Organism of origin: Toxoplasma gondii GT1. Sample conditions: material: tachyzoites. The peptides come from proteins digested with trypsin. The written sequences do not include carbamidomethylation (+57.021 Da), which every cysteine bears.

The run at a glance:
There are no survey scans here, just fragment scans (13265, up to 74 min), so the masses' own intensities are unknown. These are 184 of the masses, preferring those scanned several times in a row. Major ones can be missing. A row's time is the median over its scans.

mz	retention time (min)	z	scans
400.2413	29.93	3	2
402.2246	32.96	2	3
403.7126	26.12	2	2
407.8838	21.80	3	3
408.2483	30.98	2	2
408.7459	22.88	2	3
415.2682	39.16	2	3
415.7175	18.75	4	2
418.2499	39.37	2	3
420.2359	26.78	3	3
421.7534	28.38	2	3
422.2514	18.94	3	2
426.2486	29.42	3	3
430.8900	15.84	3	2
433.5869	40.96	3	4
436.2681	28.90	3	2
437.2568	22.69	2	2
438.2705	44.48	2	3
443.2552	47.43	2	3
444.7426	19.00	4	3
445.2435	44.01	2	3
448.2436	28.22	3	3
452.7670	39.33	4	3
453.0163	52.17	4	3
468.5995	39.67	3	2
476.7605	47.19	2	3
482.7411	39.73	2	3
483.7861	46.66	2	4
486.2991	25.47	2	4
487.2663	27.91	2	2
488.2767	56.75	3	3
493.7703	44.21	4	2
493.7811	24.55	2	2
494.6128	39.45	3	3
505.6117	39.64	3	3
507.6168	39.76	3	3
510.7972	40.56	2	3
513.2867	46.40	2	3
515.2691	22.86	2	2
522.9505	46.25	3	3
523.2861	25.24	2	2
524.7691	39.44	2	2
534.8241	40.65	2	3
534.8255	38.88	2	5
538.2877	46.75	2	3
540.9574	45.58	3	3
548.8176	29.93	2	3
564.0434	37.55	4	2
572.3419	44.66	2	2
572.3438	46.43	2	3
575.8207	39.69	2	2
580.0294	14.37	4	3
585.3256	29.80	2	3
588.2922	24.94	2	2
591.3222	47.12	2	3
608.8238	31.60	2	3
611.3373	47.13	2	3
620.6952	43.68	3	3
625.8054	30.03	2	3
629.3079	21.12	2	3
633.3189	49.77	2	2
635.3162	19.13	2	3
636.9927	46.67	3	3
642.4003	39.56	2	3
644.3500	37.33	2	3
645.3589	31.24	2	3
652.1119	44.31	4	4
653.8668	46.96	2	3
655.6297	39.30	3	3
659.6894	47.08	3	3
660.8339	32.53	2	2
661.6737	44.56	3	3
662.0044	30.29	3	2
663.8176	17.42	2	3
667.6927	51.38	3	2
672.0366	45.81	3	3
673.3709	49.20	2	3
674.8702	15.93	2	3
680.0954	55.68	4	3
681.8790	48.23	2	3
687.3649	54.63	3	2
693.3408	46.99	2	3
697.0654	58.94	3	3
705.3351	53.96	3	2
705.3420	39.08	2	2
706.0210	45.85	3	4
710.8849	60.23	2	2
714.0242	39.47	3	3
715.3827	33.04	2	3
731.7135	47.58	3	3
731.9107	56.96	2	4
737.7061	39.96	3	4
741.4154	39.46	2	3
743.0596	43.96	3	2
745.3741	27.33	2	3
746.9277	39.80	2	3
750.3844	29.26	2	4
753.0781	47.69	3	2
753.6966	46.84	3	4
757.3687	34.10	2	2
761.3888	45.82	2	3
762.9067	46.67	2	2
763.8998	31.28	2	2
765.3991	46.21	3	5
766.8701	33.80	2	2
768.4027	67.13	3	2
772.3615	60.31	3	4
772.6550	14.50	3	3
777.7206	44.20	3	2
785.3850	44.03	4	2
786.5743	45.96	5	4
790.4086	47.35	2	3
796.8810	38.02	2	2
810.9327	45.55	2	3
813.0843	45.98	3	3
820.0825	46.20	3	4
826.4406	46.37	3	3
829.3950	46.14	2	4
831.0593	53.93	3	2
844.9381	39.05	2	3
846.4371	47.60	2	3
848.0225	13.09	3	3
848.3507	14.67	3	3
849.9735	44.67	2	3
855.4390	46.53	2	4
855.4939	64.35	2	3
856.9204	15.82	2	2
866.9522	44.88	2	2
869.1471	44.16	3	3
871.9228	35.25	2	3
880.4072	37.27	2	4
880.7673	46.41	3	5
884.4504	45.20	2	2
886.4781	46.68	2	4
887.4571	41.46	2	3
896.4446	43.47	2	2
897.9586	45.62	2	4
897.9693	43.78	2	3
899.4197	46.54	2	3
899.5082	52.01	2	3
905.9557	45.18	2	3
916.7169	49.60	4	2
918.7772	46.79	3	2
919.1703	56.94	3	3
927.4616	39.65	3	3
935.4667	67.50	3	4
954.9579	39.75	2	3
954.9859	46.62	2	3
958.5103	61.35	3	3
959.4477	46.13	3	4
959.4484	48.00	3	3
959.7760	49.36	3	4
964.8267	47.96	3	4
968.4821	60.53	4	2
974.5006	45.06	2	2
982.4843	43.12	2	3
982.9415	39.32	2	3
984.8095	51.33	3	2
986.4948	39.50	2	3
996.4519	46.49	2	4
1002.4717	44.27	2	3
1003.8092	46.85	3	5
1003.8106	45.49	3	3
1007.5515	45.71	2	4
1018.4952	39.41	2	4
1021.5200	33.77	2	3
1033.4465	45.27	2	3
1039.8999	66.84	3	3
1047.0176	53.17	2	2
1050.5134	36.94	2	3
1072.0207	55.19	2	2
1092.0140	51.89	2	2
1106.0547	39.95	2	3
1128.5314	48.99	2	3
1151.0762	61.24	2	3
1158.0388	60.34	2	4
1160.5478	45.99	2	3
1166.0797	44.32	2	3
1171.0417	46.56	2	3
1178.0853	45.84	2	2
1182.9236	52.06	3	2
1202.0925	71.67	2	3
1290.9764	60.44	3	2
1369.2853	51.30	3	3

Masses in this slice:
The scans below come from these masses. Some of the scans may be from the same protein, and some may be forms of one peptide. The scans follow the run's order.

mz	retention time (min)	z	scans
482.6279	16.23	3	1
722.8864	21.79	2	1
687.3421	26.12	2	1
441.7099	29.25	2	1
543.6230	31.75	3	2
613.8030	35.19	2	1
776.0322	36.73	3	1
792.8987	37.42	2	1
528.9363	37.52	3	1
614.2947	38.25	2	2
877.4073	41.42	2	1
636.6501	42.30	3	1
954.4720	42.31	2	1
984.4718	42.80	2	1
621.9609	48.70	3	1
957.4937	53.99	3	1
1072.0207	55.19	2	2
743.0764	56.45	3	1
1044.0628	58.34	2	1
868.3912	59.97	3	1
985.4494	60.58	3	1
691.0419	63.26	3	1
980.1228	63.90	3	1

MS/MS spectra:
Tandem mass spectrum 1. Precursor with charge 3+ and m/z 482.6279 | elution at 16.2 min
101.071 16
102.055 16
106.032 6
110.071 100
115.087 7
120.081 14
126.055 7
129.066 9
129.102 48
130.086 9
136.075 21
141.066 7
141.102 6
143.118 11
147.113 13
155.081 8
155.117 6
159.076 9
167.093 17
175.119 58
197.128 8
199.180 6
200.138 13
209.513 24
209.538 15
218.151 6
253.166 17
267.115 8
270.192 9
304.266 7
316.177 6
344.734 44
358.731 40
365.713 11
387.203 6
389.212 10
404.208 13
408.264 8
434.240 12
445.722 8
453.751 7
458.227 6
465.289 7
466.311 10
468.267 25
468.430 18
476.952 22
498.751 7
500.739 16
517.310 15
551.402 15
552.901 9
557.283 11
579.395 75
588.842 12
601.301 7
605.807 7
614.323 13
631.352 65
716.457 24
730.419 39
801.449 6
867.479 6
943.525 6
Ions assigned:
ion	m/z
Imm-H	110.071
y1	175.119
internal-PV	197.128
b2-NH3	253.166
b2	270.192
y5²⁺	316.177
b6²⁺	358.731
y6²⁺	365.713
y3	389.212
b7²⁺	408.264
y7²⁺	434.240
b8²⁺	465.289
b4	466.311
precursor-NH3³⁺	476.952
y4	517.310
a5	551.402
b5	579.395
y10²⁺	588.842
y5-NH3	614.323
y5	631.352
b6	716.457
y6	730.419
y7	867.479
First choice: IRPVLHVNKVDR (prob. 0.99)

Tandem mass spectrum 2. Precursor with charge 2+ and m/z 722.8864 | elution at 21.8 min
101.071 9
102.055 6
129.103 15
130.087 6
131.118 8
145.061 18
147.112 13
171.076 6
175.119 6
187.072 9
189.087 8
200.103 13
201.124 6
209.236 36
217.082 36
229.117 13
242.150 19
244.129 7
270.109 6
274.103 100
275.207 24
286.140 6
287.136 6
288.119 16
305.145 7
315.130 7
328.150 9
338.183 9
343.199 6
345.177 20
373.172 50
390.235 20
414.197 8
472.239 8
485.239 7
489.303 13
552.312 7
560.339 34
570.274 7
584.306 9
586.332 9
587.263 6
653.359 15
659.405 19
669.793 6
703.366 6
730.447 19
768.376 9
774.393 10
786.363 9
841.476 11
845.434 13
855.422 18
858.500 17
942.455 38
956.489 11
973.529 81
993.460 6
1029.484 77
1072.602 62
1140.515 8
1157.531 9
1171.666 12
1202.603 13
Ions assigned:
ion	m/z
Imm-Q	101.071
Imm-E	102.055
y1-H2O	129.103
y1-NH3	130.087
b2	145.061
y1	147.112
internal-GE	187.072
internal-QA	200.103
internal-EV-CO	201.124
internal-EV	229.117
internal-AVA	242.150
internal-DK	244.129
b3	274.103
y2	275.207
internal-GEV	286.140
internal-DQA	315.130
internal-VDK	343.199
a4	345.177
b4	373.172
y3	390.235
internal-VDQA	414.197
b5	472.239
y4	489.303
y5	560.339
y11²⁺	586.332
b6	587.263
y6	659.405
y7	730.447
b8	786.363
y8-NH3	841.476
y8	858.500
y9	973.529
y10	1072.602
y11	1171.666
First choice: SGEVVDQAVAVDKK (prob. 0.99)
Further peaks fit a co-eluting peptide: TDAQSSSDTTIYR, 2+, precursor 722.83. Ions: y1 175.119, b2 217.082, b3 288.119, y2 338.183, y4 552.312, y5 653.359, y7 855.422, y8 942.455, y9 1029.484

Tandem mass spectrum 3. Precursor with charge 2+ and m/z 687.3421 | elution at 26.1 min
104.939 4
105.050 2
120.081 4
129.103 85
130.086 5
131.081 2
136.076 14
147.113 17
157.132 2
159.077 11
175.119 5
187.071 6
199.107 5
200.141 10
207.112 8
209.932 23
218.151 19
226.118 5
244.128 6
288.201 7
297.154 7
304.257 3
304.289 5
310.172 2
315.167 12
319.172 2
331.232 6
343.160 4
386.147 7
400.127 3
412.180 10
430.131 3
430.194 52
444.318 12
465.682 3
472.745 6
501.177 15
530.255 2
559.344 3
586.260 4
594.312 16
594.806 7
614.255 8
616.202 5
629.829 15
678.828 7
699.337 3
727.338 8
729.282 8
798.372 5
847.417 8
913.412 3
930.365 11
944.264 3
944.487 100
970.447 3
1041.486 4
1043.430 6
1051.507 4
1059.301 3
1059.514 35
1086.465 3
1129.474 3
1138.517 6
Ions assigned:
ion	m/z
y1-H2O	129.103
y1-NH3	130.086
y1	147.113
a2	159.077
b2	187.071
y2-H2O	200.141
y2	218.151
internal-KD	244.128
b3-H2O	297.154
b3	315.167
y3	331.232
internal-PCQ	386.147
b4-H2O	412.180
b4	430.194
y4	444.318
b8²⁺	465.682
y8²⁺	472.745
internal-DPCQ	501.177
y9²⁺	530.255
y5	559.344
y10²⁺	594.312
y11²⁺	629.829
precursor-NH3²⁺	678.828
y7	847.417
b8	930.365
y8	944.487
y9-H2O	1041.486
b9	1043.430
y9	1059.514
b10-H2O	1138.517
First choice: DAKDPCQDLLAK (prob. 0.99)

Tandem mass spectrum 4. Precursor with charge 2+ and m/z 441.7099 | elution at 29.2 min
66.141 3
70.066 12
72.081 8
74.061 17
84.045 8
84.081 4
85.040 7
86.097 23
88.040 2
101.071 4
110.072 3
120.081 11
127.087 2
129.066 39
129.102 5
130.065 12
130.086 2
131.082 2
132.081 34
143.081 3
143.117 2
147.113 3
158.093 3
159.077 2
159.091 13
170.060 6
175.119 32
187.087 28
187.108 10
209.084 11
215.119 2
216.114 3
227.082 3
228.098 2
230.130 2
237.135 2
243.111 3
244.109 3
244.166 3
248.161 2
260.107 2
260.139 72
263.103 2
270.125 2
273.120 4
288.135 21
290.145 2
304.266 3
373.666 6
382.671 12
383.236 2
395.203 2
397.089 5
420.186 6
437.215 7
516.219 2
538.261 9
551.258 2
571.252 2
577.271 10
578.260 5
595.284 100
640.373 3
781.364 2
Ions assigned:
ion	m/z
a1	74.061
Imm-D	88.040
Imm-F	120.081
internal-GT-CO	131.082
y1-NH3	158.093
internal-GT	159.077
Imm-W	159.091
y1	175.119
internal-WG-CO	216.114
internal-WG	244.109
a2	260.139
internal-FD	263.103
b2-H2O	270.125
y2-NH3	273.120
b2	288.135
y2	290.145
y6-NH3²⁺	382.671
y3-NH3	420.186
y3	437.215
y4	538.261
y5-H2O	577.271
y5-NH3	578.260
y5	595.284
y6	781.364
First choice: TWGTFDR (prob. 0.99)

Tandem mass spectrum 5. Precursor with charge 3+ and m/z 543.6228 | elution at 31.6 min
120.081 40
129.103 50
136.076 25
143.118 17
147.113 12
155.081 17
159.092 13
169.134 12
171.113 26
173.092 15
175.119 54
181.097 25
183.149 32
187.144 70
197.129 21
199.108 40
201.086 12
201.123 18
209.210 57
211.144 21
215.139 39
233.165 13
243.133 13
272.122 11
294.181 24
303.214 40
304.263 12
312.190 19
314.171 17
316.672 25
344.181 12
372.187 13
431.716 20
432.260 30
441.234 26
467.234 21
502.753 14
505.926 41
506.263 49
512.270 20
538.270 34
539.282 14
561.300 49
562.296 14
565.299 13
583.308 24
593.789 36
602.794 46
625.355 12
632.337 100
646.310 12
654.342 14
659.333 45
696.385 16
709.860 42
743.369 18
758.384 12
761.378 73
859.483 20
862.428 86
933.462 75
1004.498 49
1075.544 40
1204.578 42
Ions assigned:
ion	m/z
internal-AT-H2O	155.081
internal-PT-CO	171.113
internal-AT	173.092
y1	175.119
internal-PT-H2O	181.097
a2	183.149
internal-TI-CO	187.144
internal-TI-H2O	197.129
internal-PT	199.108
internal-EA	201.086
b2	211.144
internal-TI	215.139
internal-IE	243.133
internal-EAA	272.122
b3-H2O	294.181
y2	303.214
b3	312.190
internal-IEA	314.171
y5²⁺	316.672
internal-TIE	344.181
y6-H2O²⁺	372.187
y7²⁺	431.716
y3	432.260
internal-PTIE	441.234
y8²⁺	467.234
y9²⁺	502.753
y14³⁺	505.926
y14³⁺ isotope	506.263
internal-PTIEA	512.270
y10²⁺	538.270
y4	561.300
internal-PTIEAA	583.308
y11-H2O²⁺	593.789
y11²⁺	602.794
b6	625.355
y5	632.337
y12²⁺	659.333
b7	696.385
y13²⁺	709.860
y6-H2O	743.369
y14²⁺	758.384
y6	761.378
y7	862.428
y8	933.462
y9	1004.498
y10	1075.544
y11	1204.578
First choice: LPTIEAAATEAEEKR (prob. 0.99)

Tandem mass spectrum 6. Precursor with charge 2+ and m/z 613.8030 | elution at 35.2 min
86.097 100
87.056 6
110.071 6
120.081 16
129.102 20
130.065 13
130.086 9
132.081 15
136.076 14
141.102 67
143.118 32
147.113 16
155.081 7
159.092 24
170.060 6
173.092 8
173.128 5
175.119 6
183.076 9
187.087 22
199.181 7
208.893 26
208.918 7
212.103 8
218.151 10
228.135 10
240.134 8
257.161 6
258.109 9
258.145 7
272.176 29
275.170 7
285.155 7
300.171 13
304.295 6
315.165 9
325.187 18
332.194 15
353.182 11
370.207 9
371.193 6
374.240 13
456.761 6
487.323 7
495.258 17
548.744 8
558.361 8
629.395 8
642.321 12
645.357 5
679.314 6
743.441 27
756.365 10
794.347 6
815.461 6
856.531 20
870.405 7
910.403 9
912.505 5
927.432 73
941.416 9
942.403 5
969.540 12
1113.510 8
Ions assigned:
ion	m/z
Imm-L/I	86.097
Imm-N	87.056
Imm-F	120.081
y1-H2O	129.102
y1-NH3	130.086
Imm-Y	136.076
y1	147.113
Imm-W	159.092
y2	218.151
a2	272.176
b2	300.171
y3-NH3	315.165
y3	332.194
y4	495.258
y9-NH3²⁺	548.744
y5	642.321
y6	756.365
y7	870.405
y8-NH3	910.403
y8	927.432
y9	1113.510
First choice: LWGNNFYNAK (prob. 0.99)

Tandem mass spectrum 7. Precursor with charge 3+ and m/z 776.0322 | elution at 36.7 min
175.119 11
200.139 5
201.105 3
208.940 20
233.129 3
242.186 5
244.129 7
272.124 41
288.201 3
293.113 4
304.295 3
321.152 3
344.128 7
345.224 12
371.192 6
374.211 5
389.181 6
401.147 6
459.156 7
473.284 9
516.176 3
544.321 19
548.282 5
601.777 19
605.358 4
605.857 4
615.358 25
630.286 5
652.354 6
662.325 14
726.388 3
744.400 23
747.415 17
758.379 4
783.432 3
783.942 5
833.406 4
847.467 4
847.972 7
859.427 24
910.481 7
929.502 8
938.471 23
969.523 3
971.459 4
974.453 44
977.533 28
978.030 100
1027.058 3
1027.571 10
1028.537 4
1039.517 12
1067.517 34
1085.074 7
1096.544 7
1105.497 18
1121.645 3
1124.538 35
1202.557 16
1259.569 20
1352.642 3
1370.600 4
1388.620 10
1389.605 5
Ions assigned:
ion	m/z
y1	175.119
internal-EAA	272.124
y2	288.201
internal-YE	293.113
internal-PMD	344.128
y3	345.224
internal-GPMD	401.147
internal-PMDD	459.156
y4	473.284
y5	544.321
b4	548.282
y11²⁺	601.777
y6	615.358
y12²⁺	630.286
b5	662.325
y7-H2O	726.388
y7	744.400
b6-NH3	758.379
y8	859.427
a7	910.481
b7	938.471
y9	974.453
a8	1039.517
b8	1067.517
a9	1096.544
y10	1105.497
b9	1124.538
y11	1202.557
y12	1259.569
b11	1352.642
y13-H2O	1370.600
y13	1388.620
First choice: YRVENLYEGPMDDEAAQGIR (prob. 0.99)

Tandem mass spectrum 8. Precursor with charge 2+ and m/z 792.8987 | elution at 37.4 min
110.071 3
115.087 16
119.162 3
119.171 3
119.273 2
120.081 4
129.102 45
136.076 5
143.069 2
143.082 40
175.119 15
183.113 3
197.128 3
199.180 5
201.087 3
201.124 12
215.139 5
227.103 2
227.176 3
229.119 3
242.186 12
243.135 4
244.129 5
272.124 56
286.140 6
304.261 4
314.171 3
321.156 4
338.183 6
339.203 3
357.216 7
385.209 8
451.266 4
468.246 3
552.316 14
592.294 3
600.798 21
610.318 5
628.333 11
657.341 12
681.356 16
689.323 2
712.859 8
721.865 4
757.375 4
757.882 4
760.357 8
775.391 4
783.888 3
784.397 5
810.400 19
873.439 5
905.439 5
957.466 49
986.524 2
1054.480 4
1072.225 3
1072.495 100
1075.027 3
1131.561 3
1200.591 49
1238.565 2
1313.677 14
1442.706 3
Ions assigned:
ion	m/z
a2	115.087
Imm-F	120.081
Imm-Y	136.076
b2	143.082
y1	175.119
internal-TL-H2O	197.128
internal-AE	201.087
internal-TL	215.139
internal-LK	242.186
internal-EL	243.135
a3	244.129
b3	272.124
internal-AEL	314.171
y2-NH3	321.156
y2	338.183
a4	357.216
b4	385.209
y3	451.266
y4	552.316
y9²⁺	600.798
b6-H2O	610.318
b6	628.333
y10²⁺	657.341
y5	681.356
y11-H2O²⁺	712.859
y11²⁺	721.865
y12²⁺	757.375
y12²⁺ isotope	757.882
b7	775.391
precursor-H2O²⁺	783.888
precursor-H2O²⁺ isotope	784.397
y6	810.400
y7	957.466
y8-H2O	1054.480
y8	1072.495
y9	1200.591
y10	1313.677
y11	1442.706
First choice: AAELKDFEETLYR (prob. 0.99)

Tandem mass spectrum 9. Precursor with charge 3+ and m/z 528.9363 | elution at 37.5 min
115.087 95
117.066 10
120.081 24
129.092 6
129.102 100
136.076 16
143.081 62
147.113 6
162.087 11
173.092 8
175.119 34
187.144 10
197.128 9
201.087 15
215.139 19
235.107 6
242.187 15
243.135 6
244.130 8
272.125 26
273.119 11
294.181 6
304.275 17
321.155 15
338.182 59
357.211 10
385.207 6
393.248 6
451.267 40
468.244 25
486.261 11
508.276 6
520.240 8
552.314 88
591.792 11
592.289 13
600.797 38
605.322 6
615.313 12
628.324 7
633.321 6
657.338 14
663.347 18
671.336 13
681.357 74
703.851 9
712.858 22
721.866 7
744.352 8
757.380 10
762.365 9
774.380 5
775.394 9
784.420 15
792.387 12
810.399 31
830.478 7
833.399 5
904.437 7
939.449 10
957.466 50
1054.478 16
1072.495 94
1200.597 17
The same neutral mass as scan 8, at another charge and at about the same time. The peaks in common include that scan's y6, y7, y8, y9, y9²⁺, y10²⁺, y11²⁺ and y12²⁺.
Ions assigned:
ion	m/z
a2	115.087
Imm-F	120.081
Imm-Y	136.076
b2	143.081
internal-AE-CO	173.092
y1	175.119
internal-TL-CO	187.144
internal-TL-H2O	197.128
internal-AE	201.087
internal-TL	215.139
internal-LK	242.187
internal-EL	243.135
a3	244.130
b3	272.125
y2-NH3	321.155
y2	338.182
a4	357.211
b4	385.207
y3	451.267
internal-KDFE	520.240
y4	552.314
y9-H2O²⁺	591.792
y9-NH3²⁺	592.289
y9²⁺	600.797
b6	628.324
y10²⁺	657.338
y5-H2O	663.347
y5	681.357
y11-H2O²⁺	712.858
y11²⁺	721.866
y12²⁺	757.380
b7	775.394
y6-H2O	792.387
y6	810.399
b8	904.437
y7-H2O	939.449
y7	957.466
y8-H2O	1054.478
y8	1072.495
y9	1200.597
First choice: AAELKDFEETLYR (prob. 0.99)

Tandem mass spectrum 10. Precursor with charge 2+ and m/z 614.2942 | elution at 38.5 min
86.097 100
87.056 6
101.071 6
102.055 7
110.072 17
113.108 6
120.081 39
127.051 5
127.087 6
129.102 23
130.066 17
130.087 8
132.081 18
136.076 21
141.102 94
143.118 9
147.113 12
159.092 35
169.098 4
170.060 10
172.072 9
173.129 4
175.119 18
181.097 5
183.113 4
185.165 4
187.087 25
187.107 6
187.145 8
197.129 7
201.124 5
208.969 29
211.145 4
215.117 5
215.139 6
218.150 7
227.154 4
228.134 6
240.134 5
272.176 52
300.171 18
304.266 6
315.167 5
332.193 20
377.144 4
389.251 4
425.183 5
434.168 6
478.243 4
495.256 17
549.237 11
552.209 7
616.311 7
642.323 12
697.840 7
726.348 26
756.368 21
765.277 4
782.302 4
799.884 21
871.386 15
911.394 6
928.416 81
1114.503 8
Compared with scan 6, the neutral mass is about 0.98 Da heavier. Shared peaks include scan 6's b2, y1, y2, y3, y4, y5 and y6. Shifted by that mass: scan 6's y8 to 928.416, y9 to 1114.503.
Ions assigned:
ion	m/z
Imm-L/I	86.097
Imm-N	87.056
Imm-F	120.081
y1-H2O	129.102
y1-NH3	130.087
Imm-Y	136.076
y1	147.113
Imm-W	159.092
y2-NH3	201.124
y2	218.150
a2	272.176
b2	300.171
y3-NH3	315.167
y3	332.193
internal-N(deam)NF	377.144
internal-NFY	425.183
internal-GN(deam)NF	434.168
y4	495.256
y9-NH3²⁺	549.237
y5	642.323
y6	756.368
y8-NH3	911.394
y8	928.416
y9	1114.503
First choice: LWGN(deam)NFYNAK (prob. 0.95)

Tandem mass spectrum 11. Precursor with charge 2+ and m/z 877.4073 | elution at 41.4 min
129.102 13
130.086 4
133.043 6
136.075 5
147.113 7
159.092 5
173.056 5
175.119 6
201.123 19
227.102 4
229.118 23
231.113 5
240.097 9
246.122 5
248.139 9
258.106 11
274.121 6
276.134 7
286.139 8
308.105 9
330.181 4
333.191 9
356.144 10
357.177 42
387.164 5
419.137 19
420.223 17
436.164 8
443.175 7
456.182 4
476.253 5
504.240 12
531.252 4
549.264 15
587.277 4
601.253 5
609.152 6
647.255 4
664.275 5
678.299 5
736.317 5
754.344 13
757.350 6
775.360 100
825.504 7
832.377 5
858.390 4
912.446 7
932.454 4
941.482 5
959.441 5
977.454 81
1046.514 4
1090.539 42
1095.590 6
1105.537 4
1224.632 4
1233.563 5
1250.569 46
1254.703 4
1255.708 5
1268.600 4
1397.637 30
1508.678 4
Ions assigned:
ion	m/z
y1-H2O	129.102
y1-NH3	130.086
Imm-C(cam)	133.043
y1	147.113
Imm-W	159.092
a2	201.123
internal-PE	227.102
b2	229.118
internal-EQ-H2O	240.097
internal-QF-CO	248.139
internal-EQ	258.106
internal-CI	274.121
internal-QF	276.134
internal-FC	308.105
y2	333.191
internal-PEE	356.144
b3	357.177
y3	420.223
internal-QFC	436.164
internal-PEES	443.175
a4	476.253
b4	504.240
y4-H2O	531.252
y4	549.264
b5	664.275
y12-H2O²⁺	754.344
y6-H2O	757.350
y6	775.360
y7-H2O	858.390
y8-H2O	959.441
y8	977.454
y9	1090.539
y10	1250.569
y11	1397.637
y12-NH3	1508.678
First choice: VEQFCITTPEESWK (prob. 0.99)

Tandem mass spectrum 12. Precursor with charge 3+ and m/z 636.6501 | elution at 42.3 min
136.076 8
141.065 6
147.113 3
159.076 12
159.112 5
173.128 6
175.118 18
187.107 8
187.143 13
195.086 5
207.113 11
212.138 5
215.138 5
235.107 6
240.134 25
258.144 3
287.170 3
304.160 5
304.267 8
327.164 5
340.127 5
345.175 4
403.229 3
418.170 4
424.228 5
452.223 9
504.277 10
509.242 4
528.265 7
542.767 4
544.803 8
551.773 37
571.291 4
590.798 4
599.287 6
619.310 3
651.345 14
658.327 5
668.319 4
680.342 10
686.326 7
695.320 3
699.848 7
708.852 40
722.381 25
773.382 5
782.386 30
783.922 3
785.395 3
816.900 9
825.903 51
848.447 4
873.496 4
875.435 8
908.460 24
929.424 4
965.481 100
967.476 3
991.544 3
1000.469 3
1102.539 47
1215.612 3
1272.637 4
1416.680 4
Ions assigned:
ion	m/z
b2-H2O	141.065
b2	159.076
internal-VS-CO	159.112
y1	175.118
internal-VS	187.107
internal-HG	195.086
internal-SF-CO	207.113
internal-SF	235.107
b3-H2O	240.134
b3	258.144
y2	304.160
b4-H2O	327.164
b4	345.175
y3	403.229
y4	504.277
y9-H2O²⁺	542.767
y9²⁺	551.773
y5	651.345
y12²⁺	680.342
y13-H2O²⁺	699.848
y13²⁺	708.852
y6	722.381
y14-H2O²⁺	773.382
y14²⁺	782.386
y15-H2O²⁺	816.900
y15²⁺	825.903
y16²⁺	875.435
y7	908.460
y8	965.481
y9	1102.539
y10	1215.612
y11	1272.637
First choice: GTVSFGSGLHGWAFTVER (prob. 0.99)

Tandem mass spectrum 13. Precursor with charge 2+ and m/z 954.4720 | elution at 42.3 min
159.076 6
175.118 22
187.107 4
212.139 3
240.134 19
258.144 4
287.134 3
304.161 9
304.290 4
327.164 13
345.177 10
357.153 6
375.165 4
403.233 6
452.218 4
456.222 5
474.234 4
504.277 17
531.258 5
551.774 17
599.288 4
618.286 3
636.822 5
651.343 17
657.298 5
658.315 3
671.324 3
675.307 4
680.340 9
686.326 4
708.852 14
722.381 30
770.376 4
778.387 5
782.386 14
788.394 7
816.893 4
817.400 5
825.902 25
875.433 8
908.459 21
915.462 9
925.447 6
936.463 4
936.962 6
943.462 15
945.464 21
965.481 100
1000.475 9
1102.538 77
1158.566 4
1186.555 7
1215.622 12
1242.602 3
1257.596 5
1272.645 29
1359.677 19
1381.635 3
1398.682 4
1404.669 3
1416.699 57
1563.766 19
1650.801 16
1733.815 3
Same neutral mass as scan 12, in a different charge state and at about the same time. Recurring here: scan 12's y9²⁺, y10, y11, y12²⁺, y13²⁺, y14²⁺, y15²⁺ and y16²⁺.
Ions assigned:
ion	m/z
b2	159.076
y1	175.118
internal-VS	187.107
b3-H2O	240.134
b3	258.144
y2-NH3	287.134
y2	304.161
b4-H2O	327.164
b4	345.177
y3	403.233
b5-H2O	474.234
y4	504.277
b6-H2O	531.258
y9²⁺	551.774
b7-H2O	618.286
y11²⁺	636.822
y5	651.343
b8-H2O	675.307
y12²⁺	680.340
y13²⁺	708.852
y6	722.381
y14²⁺	782.386
b9-H2O	788.394
y15-H2O²⁺	816.893
y15-H2O²⁺ isotope	817.400
y15²⁺	825.902
y16²⁺	875.433
y7	908.459
a10	915.462
b10-H2O	925.447
b10	943.462
precursor-H2O²⁺	945.464
y8	965.481
b11	1000.475
y9	1102.538
a12	1158.566
b12	1186.555
y10	1215.622
b13	1257.596
y11	1272.645
y12	1359.677
y13-H2O	1398.682
b14	1404.669
y13	1416.699
y14	1563.766
y15	1650.801
b17	1733.815
First choice: GTVSFGSGLHGWAFTVER (prob. 0.99)

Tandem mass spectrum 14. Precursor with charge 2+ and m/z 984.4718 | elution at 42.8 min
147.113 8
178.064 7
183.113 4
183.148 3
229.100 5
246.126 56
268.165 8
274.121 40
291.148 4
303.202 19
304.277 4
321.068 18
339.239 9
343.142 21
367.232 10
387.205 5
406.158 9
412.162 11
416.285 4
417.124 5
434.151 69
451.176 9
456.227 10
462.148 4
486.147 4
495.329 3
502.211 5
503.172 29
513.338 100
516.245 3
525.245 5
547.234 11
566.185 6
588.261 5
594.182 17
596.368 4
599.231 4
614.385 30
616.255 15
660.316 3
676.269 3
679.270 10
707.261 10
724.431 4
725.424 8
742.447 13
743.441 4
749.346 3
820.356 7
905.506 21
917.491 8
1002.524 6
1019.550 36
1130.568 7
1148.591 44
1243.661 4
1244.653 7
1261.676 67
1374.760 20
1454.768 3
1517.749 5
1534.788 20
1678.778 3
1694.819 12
Ions assigned:
ion	m/z
y1	147.113
a2	246.126
internal-PLG	268.165
b2	274.121
y3	303.202
internal-CC	321.068
internal-PLGV	367.232
internal-CIL	387.205
a3	406.158
y4	416.285
b3	434.151
y5	513.338
internal-CILE	516.245
internal-LCCI	547.234
a4	566.185
b4	594.182
y6	614.385
a5	679.270
b5	707.261
y7-H2O	724.431
y7-NH3	725.424
y7	742.447
b6	820.356
y8	905.506
y9-NH3	1002.524
y9	1019.550
y10	1148.591
y11-H2O	1243.661
y11-NH3	1244.653
y11	1261.676
y12	1374.760
y13-NH3	1517.749
y13	1534.788
y14	1694.819
First choice: CLCCILENYQTPLGVK (prob. 0.99)

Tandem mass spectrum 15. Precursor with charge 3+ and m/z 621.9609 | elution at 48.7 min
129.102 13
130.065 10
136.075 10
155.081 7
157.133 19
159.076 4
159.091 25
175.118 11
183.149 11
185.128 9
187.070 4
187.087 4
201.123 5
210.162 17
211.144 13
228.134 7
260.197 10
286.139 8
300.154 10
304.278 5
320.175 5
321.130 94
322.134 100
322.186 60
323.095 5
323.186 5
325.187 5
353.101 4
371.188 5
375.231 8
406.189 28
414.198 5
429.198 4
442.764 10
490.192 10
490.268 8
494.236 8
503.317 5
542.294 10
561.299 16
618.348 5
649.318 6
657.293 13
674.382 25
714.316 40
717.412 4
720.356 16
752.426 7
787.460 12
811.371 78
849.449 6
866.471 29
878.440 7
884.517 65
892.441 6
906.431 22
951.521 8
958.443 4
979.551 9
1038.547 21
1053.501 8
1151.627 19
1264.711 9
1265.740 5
Ions assigned:
ion	m/z
Imm-Y	136.075
Imm-W	159.091
y1	175.118
y2	322.186
y7²⁺	406.189
internal-DLEA	429.198
internal-PGYGD	490.192
y4	494.236
b5	649.318
y5	657.293
y6	714.316
b6	720.356
y7	811.371
a7	878.440
b7	906.431
y8	958.443
b8	1053.501
First choice: KYDLEAWFPGYGDFR (prob. 0.99)
Further peaks fit a co-eluting peptide: LADAVQIISYAVDKDLK, 3+, precursor 621.35. Ions: b2 185.128, y2 260.197, b3 300.154, y4 503.317, y5 618.348, y6 717.412, y9 1038.547, y10 1151.627, y11 1264.711

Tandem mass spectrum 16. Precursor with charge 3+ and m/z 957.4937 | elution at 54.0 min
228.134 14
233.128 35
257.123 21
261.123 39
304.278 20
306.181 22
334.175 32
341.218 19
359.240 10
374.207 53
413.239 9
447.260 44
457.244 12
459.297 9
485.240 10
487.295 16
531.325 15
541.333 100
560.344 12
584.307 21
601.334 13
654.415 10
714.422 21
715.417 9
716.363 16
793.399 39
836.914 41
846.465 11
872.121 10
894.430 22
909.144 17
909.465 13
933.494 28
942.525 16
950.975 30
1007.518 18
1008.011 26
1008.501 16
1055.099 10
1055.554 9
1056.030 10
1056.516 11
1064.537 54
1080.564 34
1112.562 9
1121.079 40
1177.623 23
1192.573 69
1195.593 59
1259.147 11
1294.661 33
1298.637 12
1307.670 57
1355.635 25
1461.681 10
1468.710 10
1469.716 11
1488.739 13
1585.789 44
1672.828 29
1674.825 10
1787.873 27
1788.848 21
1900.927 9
Ions assigned:
ion	m/z
internal-IN	228.134
internal-PY-CO	233.128
b3	257.123
internal-PY	261.123
internal-LIN	341.218
y3	359.240
internal-PYL	374.207
y5	531.325
internal-PYLIN	601.334
y13²⁺	716.363
y15²⁺	793.399
y16²⁺	836.914
y8	846.465
y24³⁺	872.121
y17²⁺	894.430
y9	933.494
y18²⁺	950.975
y19²⁺	1007.518
y19²⁺ isotope	1008.011
y20-NH3²⁺	1056.030
b20²⁺	1056.516
y20²⁺	1064.537
y10	1080.564
y21-NH3²⁺	1112.562
y21²⁺	1121.079
y22²⁺	1177.623
y11	1195.593
y23²⁺	1259.147
y12	1294.661
y24²⁺	1307.670
y14	1488.739
y15	1585.789
y16	1672.828
y17	1787.873
y18	1900.927
First choice: GAQPYLINLIDSPGHVDFSSEVTAALR (prob. 0.99)

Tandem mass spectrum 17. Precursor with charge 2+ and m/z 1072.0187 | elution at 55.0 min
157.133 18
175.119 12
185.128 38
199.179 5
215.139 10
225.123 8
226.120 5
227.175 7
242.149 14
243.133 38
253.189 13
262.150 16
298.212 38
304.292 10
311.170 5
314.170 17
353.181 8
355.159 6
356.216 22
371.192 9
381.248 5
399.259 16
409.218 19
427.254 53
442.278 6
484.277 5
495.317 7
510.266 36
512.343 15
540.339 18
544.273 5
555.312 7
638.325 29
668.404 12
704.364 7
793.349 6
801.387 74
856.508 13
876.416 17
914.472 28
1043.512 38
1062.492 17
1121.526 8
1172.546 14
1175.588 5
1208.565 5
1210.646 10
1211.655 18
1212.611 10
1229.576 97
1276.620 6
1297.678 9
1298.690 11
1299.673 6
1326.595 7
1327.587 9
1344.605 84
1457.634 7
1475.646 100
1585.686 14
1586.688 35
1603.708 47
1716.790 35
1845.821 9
Ions assigned:
ion	m/z
a2	157.133
y1	175.119
b2	185.128
internal-LL-CO	199.179
internal-LE-CO	215.139
internal-LE-H2O	225.123
internal-LL	227.175
internal-LQ	242.149
internal-LE	243.133
y2	262.150
b3	298.212
internal-ELQ-H2O	353.181
internal-LLE	356.216
internal-ELQ	371.192
a4	399.259
y3	409.218
b4	427.254
internal-LELQ	484.277
y4	510.266
a5	512.343
b5	540.339
y5	638.325
b6	668.404
y13-H2O²⁺	793.349
y6	801.387
b8	914.472
y8	1043.512
y9	1172.546
b11	1229.576
y11-H2O	1326.595
y11-NH3	1327.587
y11	1344.605
y12-H2O	1457.634
y12	1475.646
y13-H2O	1585.686
y13-NH3	1586.688
y13	1603.708
y14	1716.790
y15	1845.821
First choice: ALLELQMDGEEIYQTFSR (prob. 0.99)

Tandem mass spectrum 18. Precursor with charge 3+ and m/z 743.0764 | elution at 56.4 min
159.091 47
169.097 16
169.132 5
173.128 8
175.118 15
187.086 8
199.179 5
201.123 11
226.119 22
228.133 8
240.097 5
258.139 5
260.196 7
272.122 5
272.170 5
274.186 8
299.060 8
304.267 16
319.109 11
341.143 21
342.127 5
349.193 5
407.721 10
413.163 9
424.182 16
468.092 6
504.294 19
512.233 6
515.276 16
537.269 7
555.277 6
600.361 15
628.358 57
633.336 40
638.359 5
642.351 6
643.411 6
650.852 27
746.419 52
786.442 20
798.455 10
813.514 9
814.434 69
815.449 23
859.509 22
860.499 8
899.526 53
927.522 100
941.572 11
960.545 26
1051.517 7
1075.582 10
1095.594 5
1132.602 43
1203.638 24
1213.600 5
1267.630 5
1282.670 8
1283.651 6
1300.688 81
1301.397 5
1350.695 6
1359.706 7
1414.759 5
Ions assigned:
ion	m/z
Imm-W	159.091
internal-PA	169.097
y1	175.118
internal-PAG	226.119
b4²⁺	258.139
y2	274.186
internal-PAGD	341.143
b6²⁺	407.721
y4	504.294
b4	515.276
internal-PAGDTL	555.277
a5	600.361
b5	628.358
y5	633.336
y12²⁺	650.852
y6	746.419
a6	786.442
b6	814.434
y7	859.509
a7	899.526
b7	927.522
y8	960.545
y9	1075.582
b9	1095.594
y10	1132.602
y11	1203.638
y12-H2O	1282.670
y12-NH3	1283.651
y12	1300.688
b12-H2O	1350.695
First choice: RVMQLWLPAGDTLLEMVVR (prob. 0.99)

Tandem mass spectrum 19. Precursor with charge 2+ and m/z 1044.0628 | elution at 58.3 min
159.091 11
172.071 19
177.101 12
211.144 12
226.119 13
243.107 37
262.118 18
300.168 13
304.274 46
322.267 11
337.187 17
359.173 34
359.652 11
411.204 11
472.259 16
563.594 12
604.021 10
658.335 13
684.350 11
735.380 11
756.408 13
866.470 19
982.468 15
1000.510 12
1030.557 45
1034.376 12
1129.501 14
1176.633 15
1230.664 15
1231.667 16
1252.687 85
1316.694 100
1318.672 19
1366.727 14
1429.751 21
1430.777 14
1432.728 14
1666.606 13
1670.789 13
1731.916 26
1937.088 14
Ions assigned:
ion	m/z
Imm-W	159.091
internal-PAG	226.119
b3	359.173
b4	472.259
b5	658.335
y12-CH4SO	1252.687
y12	1316.694
y13	1429.751
First choice: VMQLWLPAGDTLLEM(ox)VVR (prob. 0.60)

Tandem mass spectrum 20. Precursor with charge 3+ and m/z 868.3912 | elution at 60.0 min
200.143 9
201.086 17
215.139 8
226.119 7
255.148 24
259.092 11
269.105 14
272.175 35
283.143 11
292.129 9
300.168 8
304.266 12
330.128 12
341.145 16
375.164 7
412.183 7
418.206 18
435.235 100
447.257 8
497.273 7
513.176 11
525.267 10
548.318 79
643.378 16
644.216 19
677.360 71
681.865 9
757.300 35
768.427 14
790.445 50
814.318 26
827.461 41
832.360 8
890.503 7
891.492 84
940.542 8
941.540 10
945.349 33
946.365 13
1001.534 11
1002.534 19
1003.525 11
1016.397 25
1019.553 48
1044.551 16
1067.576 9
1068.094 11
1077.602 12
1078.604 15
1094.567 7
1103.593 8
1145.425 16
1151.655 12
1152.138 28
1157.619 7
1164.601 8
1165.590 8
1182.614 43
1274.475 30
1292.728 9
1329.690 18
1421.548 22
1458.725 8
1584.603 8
Ions assigned:
ion	m/z
internal-AE	201.086
internal-TL	215.139
internal-EE	259.092
b2	269.105
internal-YQ	292.129
internal-AEE	330.128
y3-NH3	418.206
y3	435.235
b4	513.176
y4	548.318
b5	644.216
y5	677.360
b6	757.300
y6	790.445
b7	814.318
y7	891.492
y8-H2O	1001.534
b9	1016.397
y8	1019.553
y9-H2O	1164.601
y9-NH3	1165.590
y9	1182.614
b11	1274.475
y10	1329.690
b12	1421.548
y11	1458.725
b13	1584.603
First choice: MHEDMIGMAEEFYQTLELPYR (prob. 0.99)

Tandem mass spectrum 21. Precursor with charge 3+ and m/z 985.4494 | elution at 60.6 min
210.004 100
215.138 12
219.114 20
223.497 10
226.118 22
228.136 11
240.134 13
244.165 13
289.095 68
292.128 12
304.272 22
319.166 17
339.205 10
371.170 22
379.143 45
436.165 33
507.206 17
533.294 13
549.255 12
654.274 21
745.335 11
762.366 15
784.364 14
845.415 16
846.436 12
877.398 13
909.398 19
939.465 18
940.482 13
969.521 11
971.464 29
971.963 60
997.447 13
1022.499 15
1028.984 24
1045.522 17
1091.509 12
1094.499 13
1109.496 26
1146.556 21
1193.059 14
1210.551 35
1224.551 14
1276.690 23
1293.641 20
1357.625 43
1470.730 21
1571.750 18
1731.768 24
Ions assigned:
ion	m/z
b2	219.114
b3	379.143
internal-FCQ	436.165
b4	507.206
y4	533.294
b5	654.274
y6-NH3	745.335
y6	762.366
y7	909.398
y16-CH4SO²⁺	939.465
y16²⁺	971.464
y16²⁺ isotope	971.963
y8	1022.499
y17²⁺	1028.984
y9-CH4SO	1045.522
y9-H2O	1091.509
y18²⁺	1094.499
y9	1109.496
y10-CH4SO	1146.556
y10	1210.551
y11	1357.625
y12	1470.730
y13	1571.750
y14	1731.768
First choice: AFCQFIMDPICTLFTSIM(ox)NDEKEK (prob. 0.99)

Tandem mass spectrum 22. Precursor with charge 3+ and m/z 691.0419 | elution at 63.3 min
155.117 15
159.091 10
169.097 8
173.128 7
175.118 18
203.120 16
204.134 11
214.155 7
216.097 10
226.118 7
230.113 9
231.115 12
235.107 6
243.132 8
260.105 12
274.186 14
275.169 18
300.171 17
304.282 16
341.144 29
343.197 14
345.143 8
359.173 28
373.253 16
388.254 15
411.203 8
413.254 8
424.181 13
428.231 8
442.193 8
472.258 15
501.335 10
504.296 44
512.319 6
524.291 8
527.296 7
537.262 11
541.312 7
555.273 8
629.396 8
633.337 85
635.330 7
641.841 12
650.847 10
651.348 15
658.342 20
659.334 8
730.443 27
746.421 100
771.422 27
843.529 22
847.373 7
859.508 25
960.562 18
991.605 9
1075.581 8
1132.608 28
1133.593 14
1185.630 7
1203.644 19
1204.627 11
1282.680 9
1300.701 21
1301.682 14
Against scan 18, the neutral mass is about 156.10 Da lighter. The peaks in common include scan 18's y6, y7, y8, y9, y10, y11, y12 and y12²⁺. Shifted by that mass: that scan's b4 to 359.173 (b3 here), b5 to 472.258 (b4 here), b6 to 658.342 (b5 here), b7 to 771.422 (b6 here).
Ions assigned:
ion	m/z
Imm-W	159.091
internal-PA	169.097
y1	175.118
a2	203.120
internal-PAG	226.118
b2	231.115
internal-LE	243.132
internal-MQ	260.105
y2	274.186
internal-LW	300.171
internal-PAGD	341.144
internal-AGDT	345.143
b3	359.173
y3	373.253
internal-LWL	413.254
internal-QLW	428.231
internal-PAGDT	442.193
b4	472.258
y4	504.296
internal-QLWL	541.312
internal-PAGDTL	555.273
y5	633.337
y12-H2O²⁺	641.841
y12²⁺	650.847
y12²⁺ isotope	651.348
b5	658.342
y6	746.421
b6	771.422
y7	859.508
y8	960.562
y9	1075.581
y10	1132.608
y11-H2O	1185.630
y11	1203.644
y12-H2O	1282.680
y12	1300.701
First choice: VMQLWLPAGDTLLEMVVR (prob. 0.99)
Further peaks fit a co-eluting peptide: GDFSQESINTFLTQLLAGK, 3+, precursor 690.36. Ions: y2 204.134, y3 275.169, y4 388.254, y5 501.335, y6 629.396, y7 730.443, y8 843.529

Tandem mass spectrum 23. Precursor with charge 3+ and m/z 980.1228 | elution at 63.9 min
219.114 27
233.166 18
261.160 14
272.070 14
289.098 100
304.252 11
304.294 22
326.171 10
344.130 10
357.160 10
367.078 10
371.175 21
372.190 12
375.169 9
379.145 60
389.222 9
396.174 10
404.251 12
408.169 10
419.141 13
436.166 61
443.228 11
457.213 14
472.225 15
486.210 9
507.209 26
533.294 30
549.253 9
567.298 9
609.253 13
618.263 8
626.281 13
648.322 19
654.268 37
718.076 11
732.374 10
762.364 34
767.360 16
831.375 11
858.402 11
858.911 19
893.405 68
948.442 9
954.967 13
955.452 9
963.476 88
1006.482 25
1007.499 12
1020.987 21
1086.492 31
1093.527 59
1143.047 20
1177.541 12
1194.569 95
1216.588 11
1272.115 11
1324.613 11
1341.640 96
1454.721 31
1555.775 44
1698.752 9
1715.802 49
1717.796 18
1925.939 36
Compared with scan 21, this peptide measures about 15.98 Da lighter. The peaks in common include that scan's b2, b3, b4, b5, y4 and y6. Moved by the same mass: scan 21's y7 to 893.405, y9 to 1093.527, y10 to 1194.569, y11 to 1341.640, y12 to 1454.721.
Ions assigned:
ion	m/z
b2	219.114
internal-FI-CO	233.166
internal-FI	261.160
internal-CQ	289.098
internal-DPI	326.171
internal-MDP	344.130
internal-ICT-H2O	357.160
internal-PIC	371.175
internal-ICT	375.169
b3	379.145
internal-QFI	389.222
y3	404.251
internal-FCQ	436.166
internal-IMDP	457.213
internal-PICT	472.225
b4	507.209
y4	533.294
internal-CQFI	549.253
a5	626.281
y5	648.322
b5	654.268
internal-PICTLF	732.374
y6	762.364
b6	767.360
y14²⁺	858.402
y14²⁺ isotope	858.911
y7	893.405
y16-NH3²⁺	954.967
y16²⁺	963.476
y8	1006.482
y17²⁺	1020.987
y9	1093.527
y19²⁺	1143.047
y10-NH3	1177.541
y10	1194.569
y20²⁺	1216.588
y11-NH3	1324.613
y11	1341.640
y12	1454.721
y13	1555.775
y14	1715.802
y16	1925.939
First choice: AFCQFIMDPICTLFTSIMNDEKEK (prob. 0.99)

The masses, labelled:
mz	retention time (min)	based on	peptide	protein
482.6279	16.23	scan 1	IRPVLHVNKVDR	Putative translation elongation factor 2 family protein (A0A125YJ59)
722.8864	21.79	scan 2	SGEVVDQAVAVDKK	serine--tRNA ligase (S7WG10)
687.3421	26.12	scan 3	DAKDPCQDLLAK	serine--tRNA ligase (S7WG10)
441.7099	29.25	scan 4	TWGTFDR	serine--tRNA ligase (S7WG10)
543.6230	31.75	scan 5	LPTIEAAATEAEEKR	serine--tRNA ligase (S7WG10)
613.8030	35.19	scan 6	LWGNNFYNAK	Putative translation elongation factor 2 family protein (A0A125YJ59)
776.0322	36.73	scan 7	YRVENLYEGPMDDEAAQGIR	Putative translation elongation factor 2 family protein (A0A125YJ59)
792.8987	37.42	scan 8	AAELKDFEETLYR	serine--tRNA ligase (S7WG10)
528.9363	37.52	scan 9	AAELKDFEETLYR	serine--tRNA ligase (S7WG10)
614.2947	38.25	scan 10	LWGN(deam)NFYNAK	Putative translation elongation factor 2 family protein (A0A125YJ59)
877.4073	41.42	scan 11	VEQFCITTPEESWK	serine--tRNA ligase (S7WG10)
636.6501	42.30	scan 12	GTVSFGSGLHGWAFTVER	Putative translation elongation factor 2 family protein (A0A125YJ59)
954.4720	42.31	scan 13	GTVSFGSGLHGWAFTVER	Putative translation elongation factor 2 family protein (A0A125YJ59)
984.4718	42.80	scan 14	CLCCILENYQTPLGVK	serine--tRNA ligase (S7WG10)
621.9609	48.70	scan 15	KYDLEAWFPGYGDFR	serine--tRNA ligase (S7WG10)
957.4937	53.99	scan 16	GAQPYLINLIDSPGHVDFSSEVTAALR	Putative translation elongation factor 2 family protein (A0A125YJ59)
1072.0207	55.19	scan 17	ALLELQMDGEEIYQTFSR	Putative translation elongation factor 2 family protein (A0A125YJ59)
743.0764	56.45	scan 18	RVMQLWLPAGDTLLEMVVR	Putative translation elongation factor 2 family protein (A0A125YJ59)
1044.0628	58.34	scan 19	VMQLWLPAGDTLLEM(ox)VVR (uncertain)	Putative translation elongation factor 2 family protein (A0A125YJ59), if the peptide is right
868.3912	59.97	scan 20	MHEDMIGMAEEFYQTLELPYR	serine--tRNA ligase (S7WG10)
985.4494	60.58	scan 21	AFCQFIMDPICTLFTSIM(ox)NDEKEK	Putative translation elongation factor 2 family protein (A0A125YJ59)
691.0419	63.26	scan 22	VMQLWLPAGDTLLEMVVR	Putative translation elongation factor 2 family protein (A0A125YJ59)
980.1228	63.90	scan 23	AFCQFIMDPICTLFTSIMNDEKEK	Putative translation elongation factor 2 family protein (A0A125YJ59)

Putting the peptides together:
- Scans 1, 6, 7, 10, 12, 13, 16, 17, 18, 21, 22 and 23: 9 peptides of Putative translation elongation factor 2 family protein (TGGT1_205470, A0A125YJ59). These scans cover residues 88-114, 145-174, 201-218, 238-247, 262-285, 312-330 and 341-360 of its 832 residues. Scan 19 may belong here too.
- Scans 2, 3, 4, 5, 8, 9, 11, 14, 15 and 20: 9 peptides of serine--tRNA ligase (TGGT1_251690, S7WG10). These scans cover residues 29-42, 71-82, 90-104, 133-139, 219-231, 322-356, 372-386 and 437-452 of its 482 residues.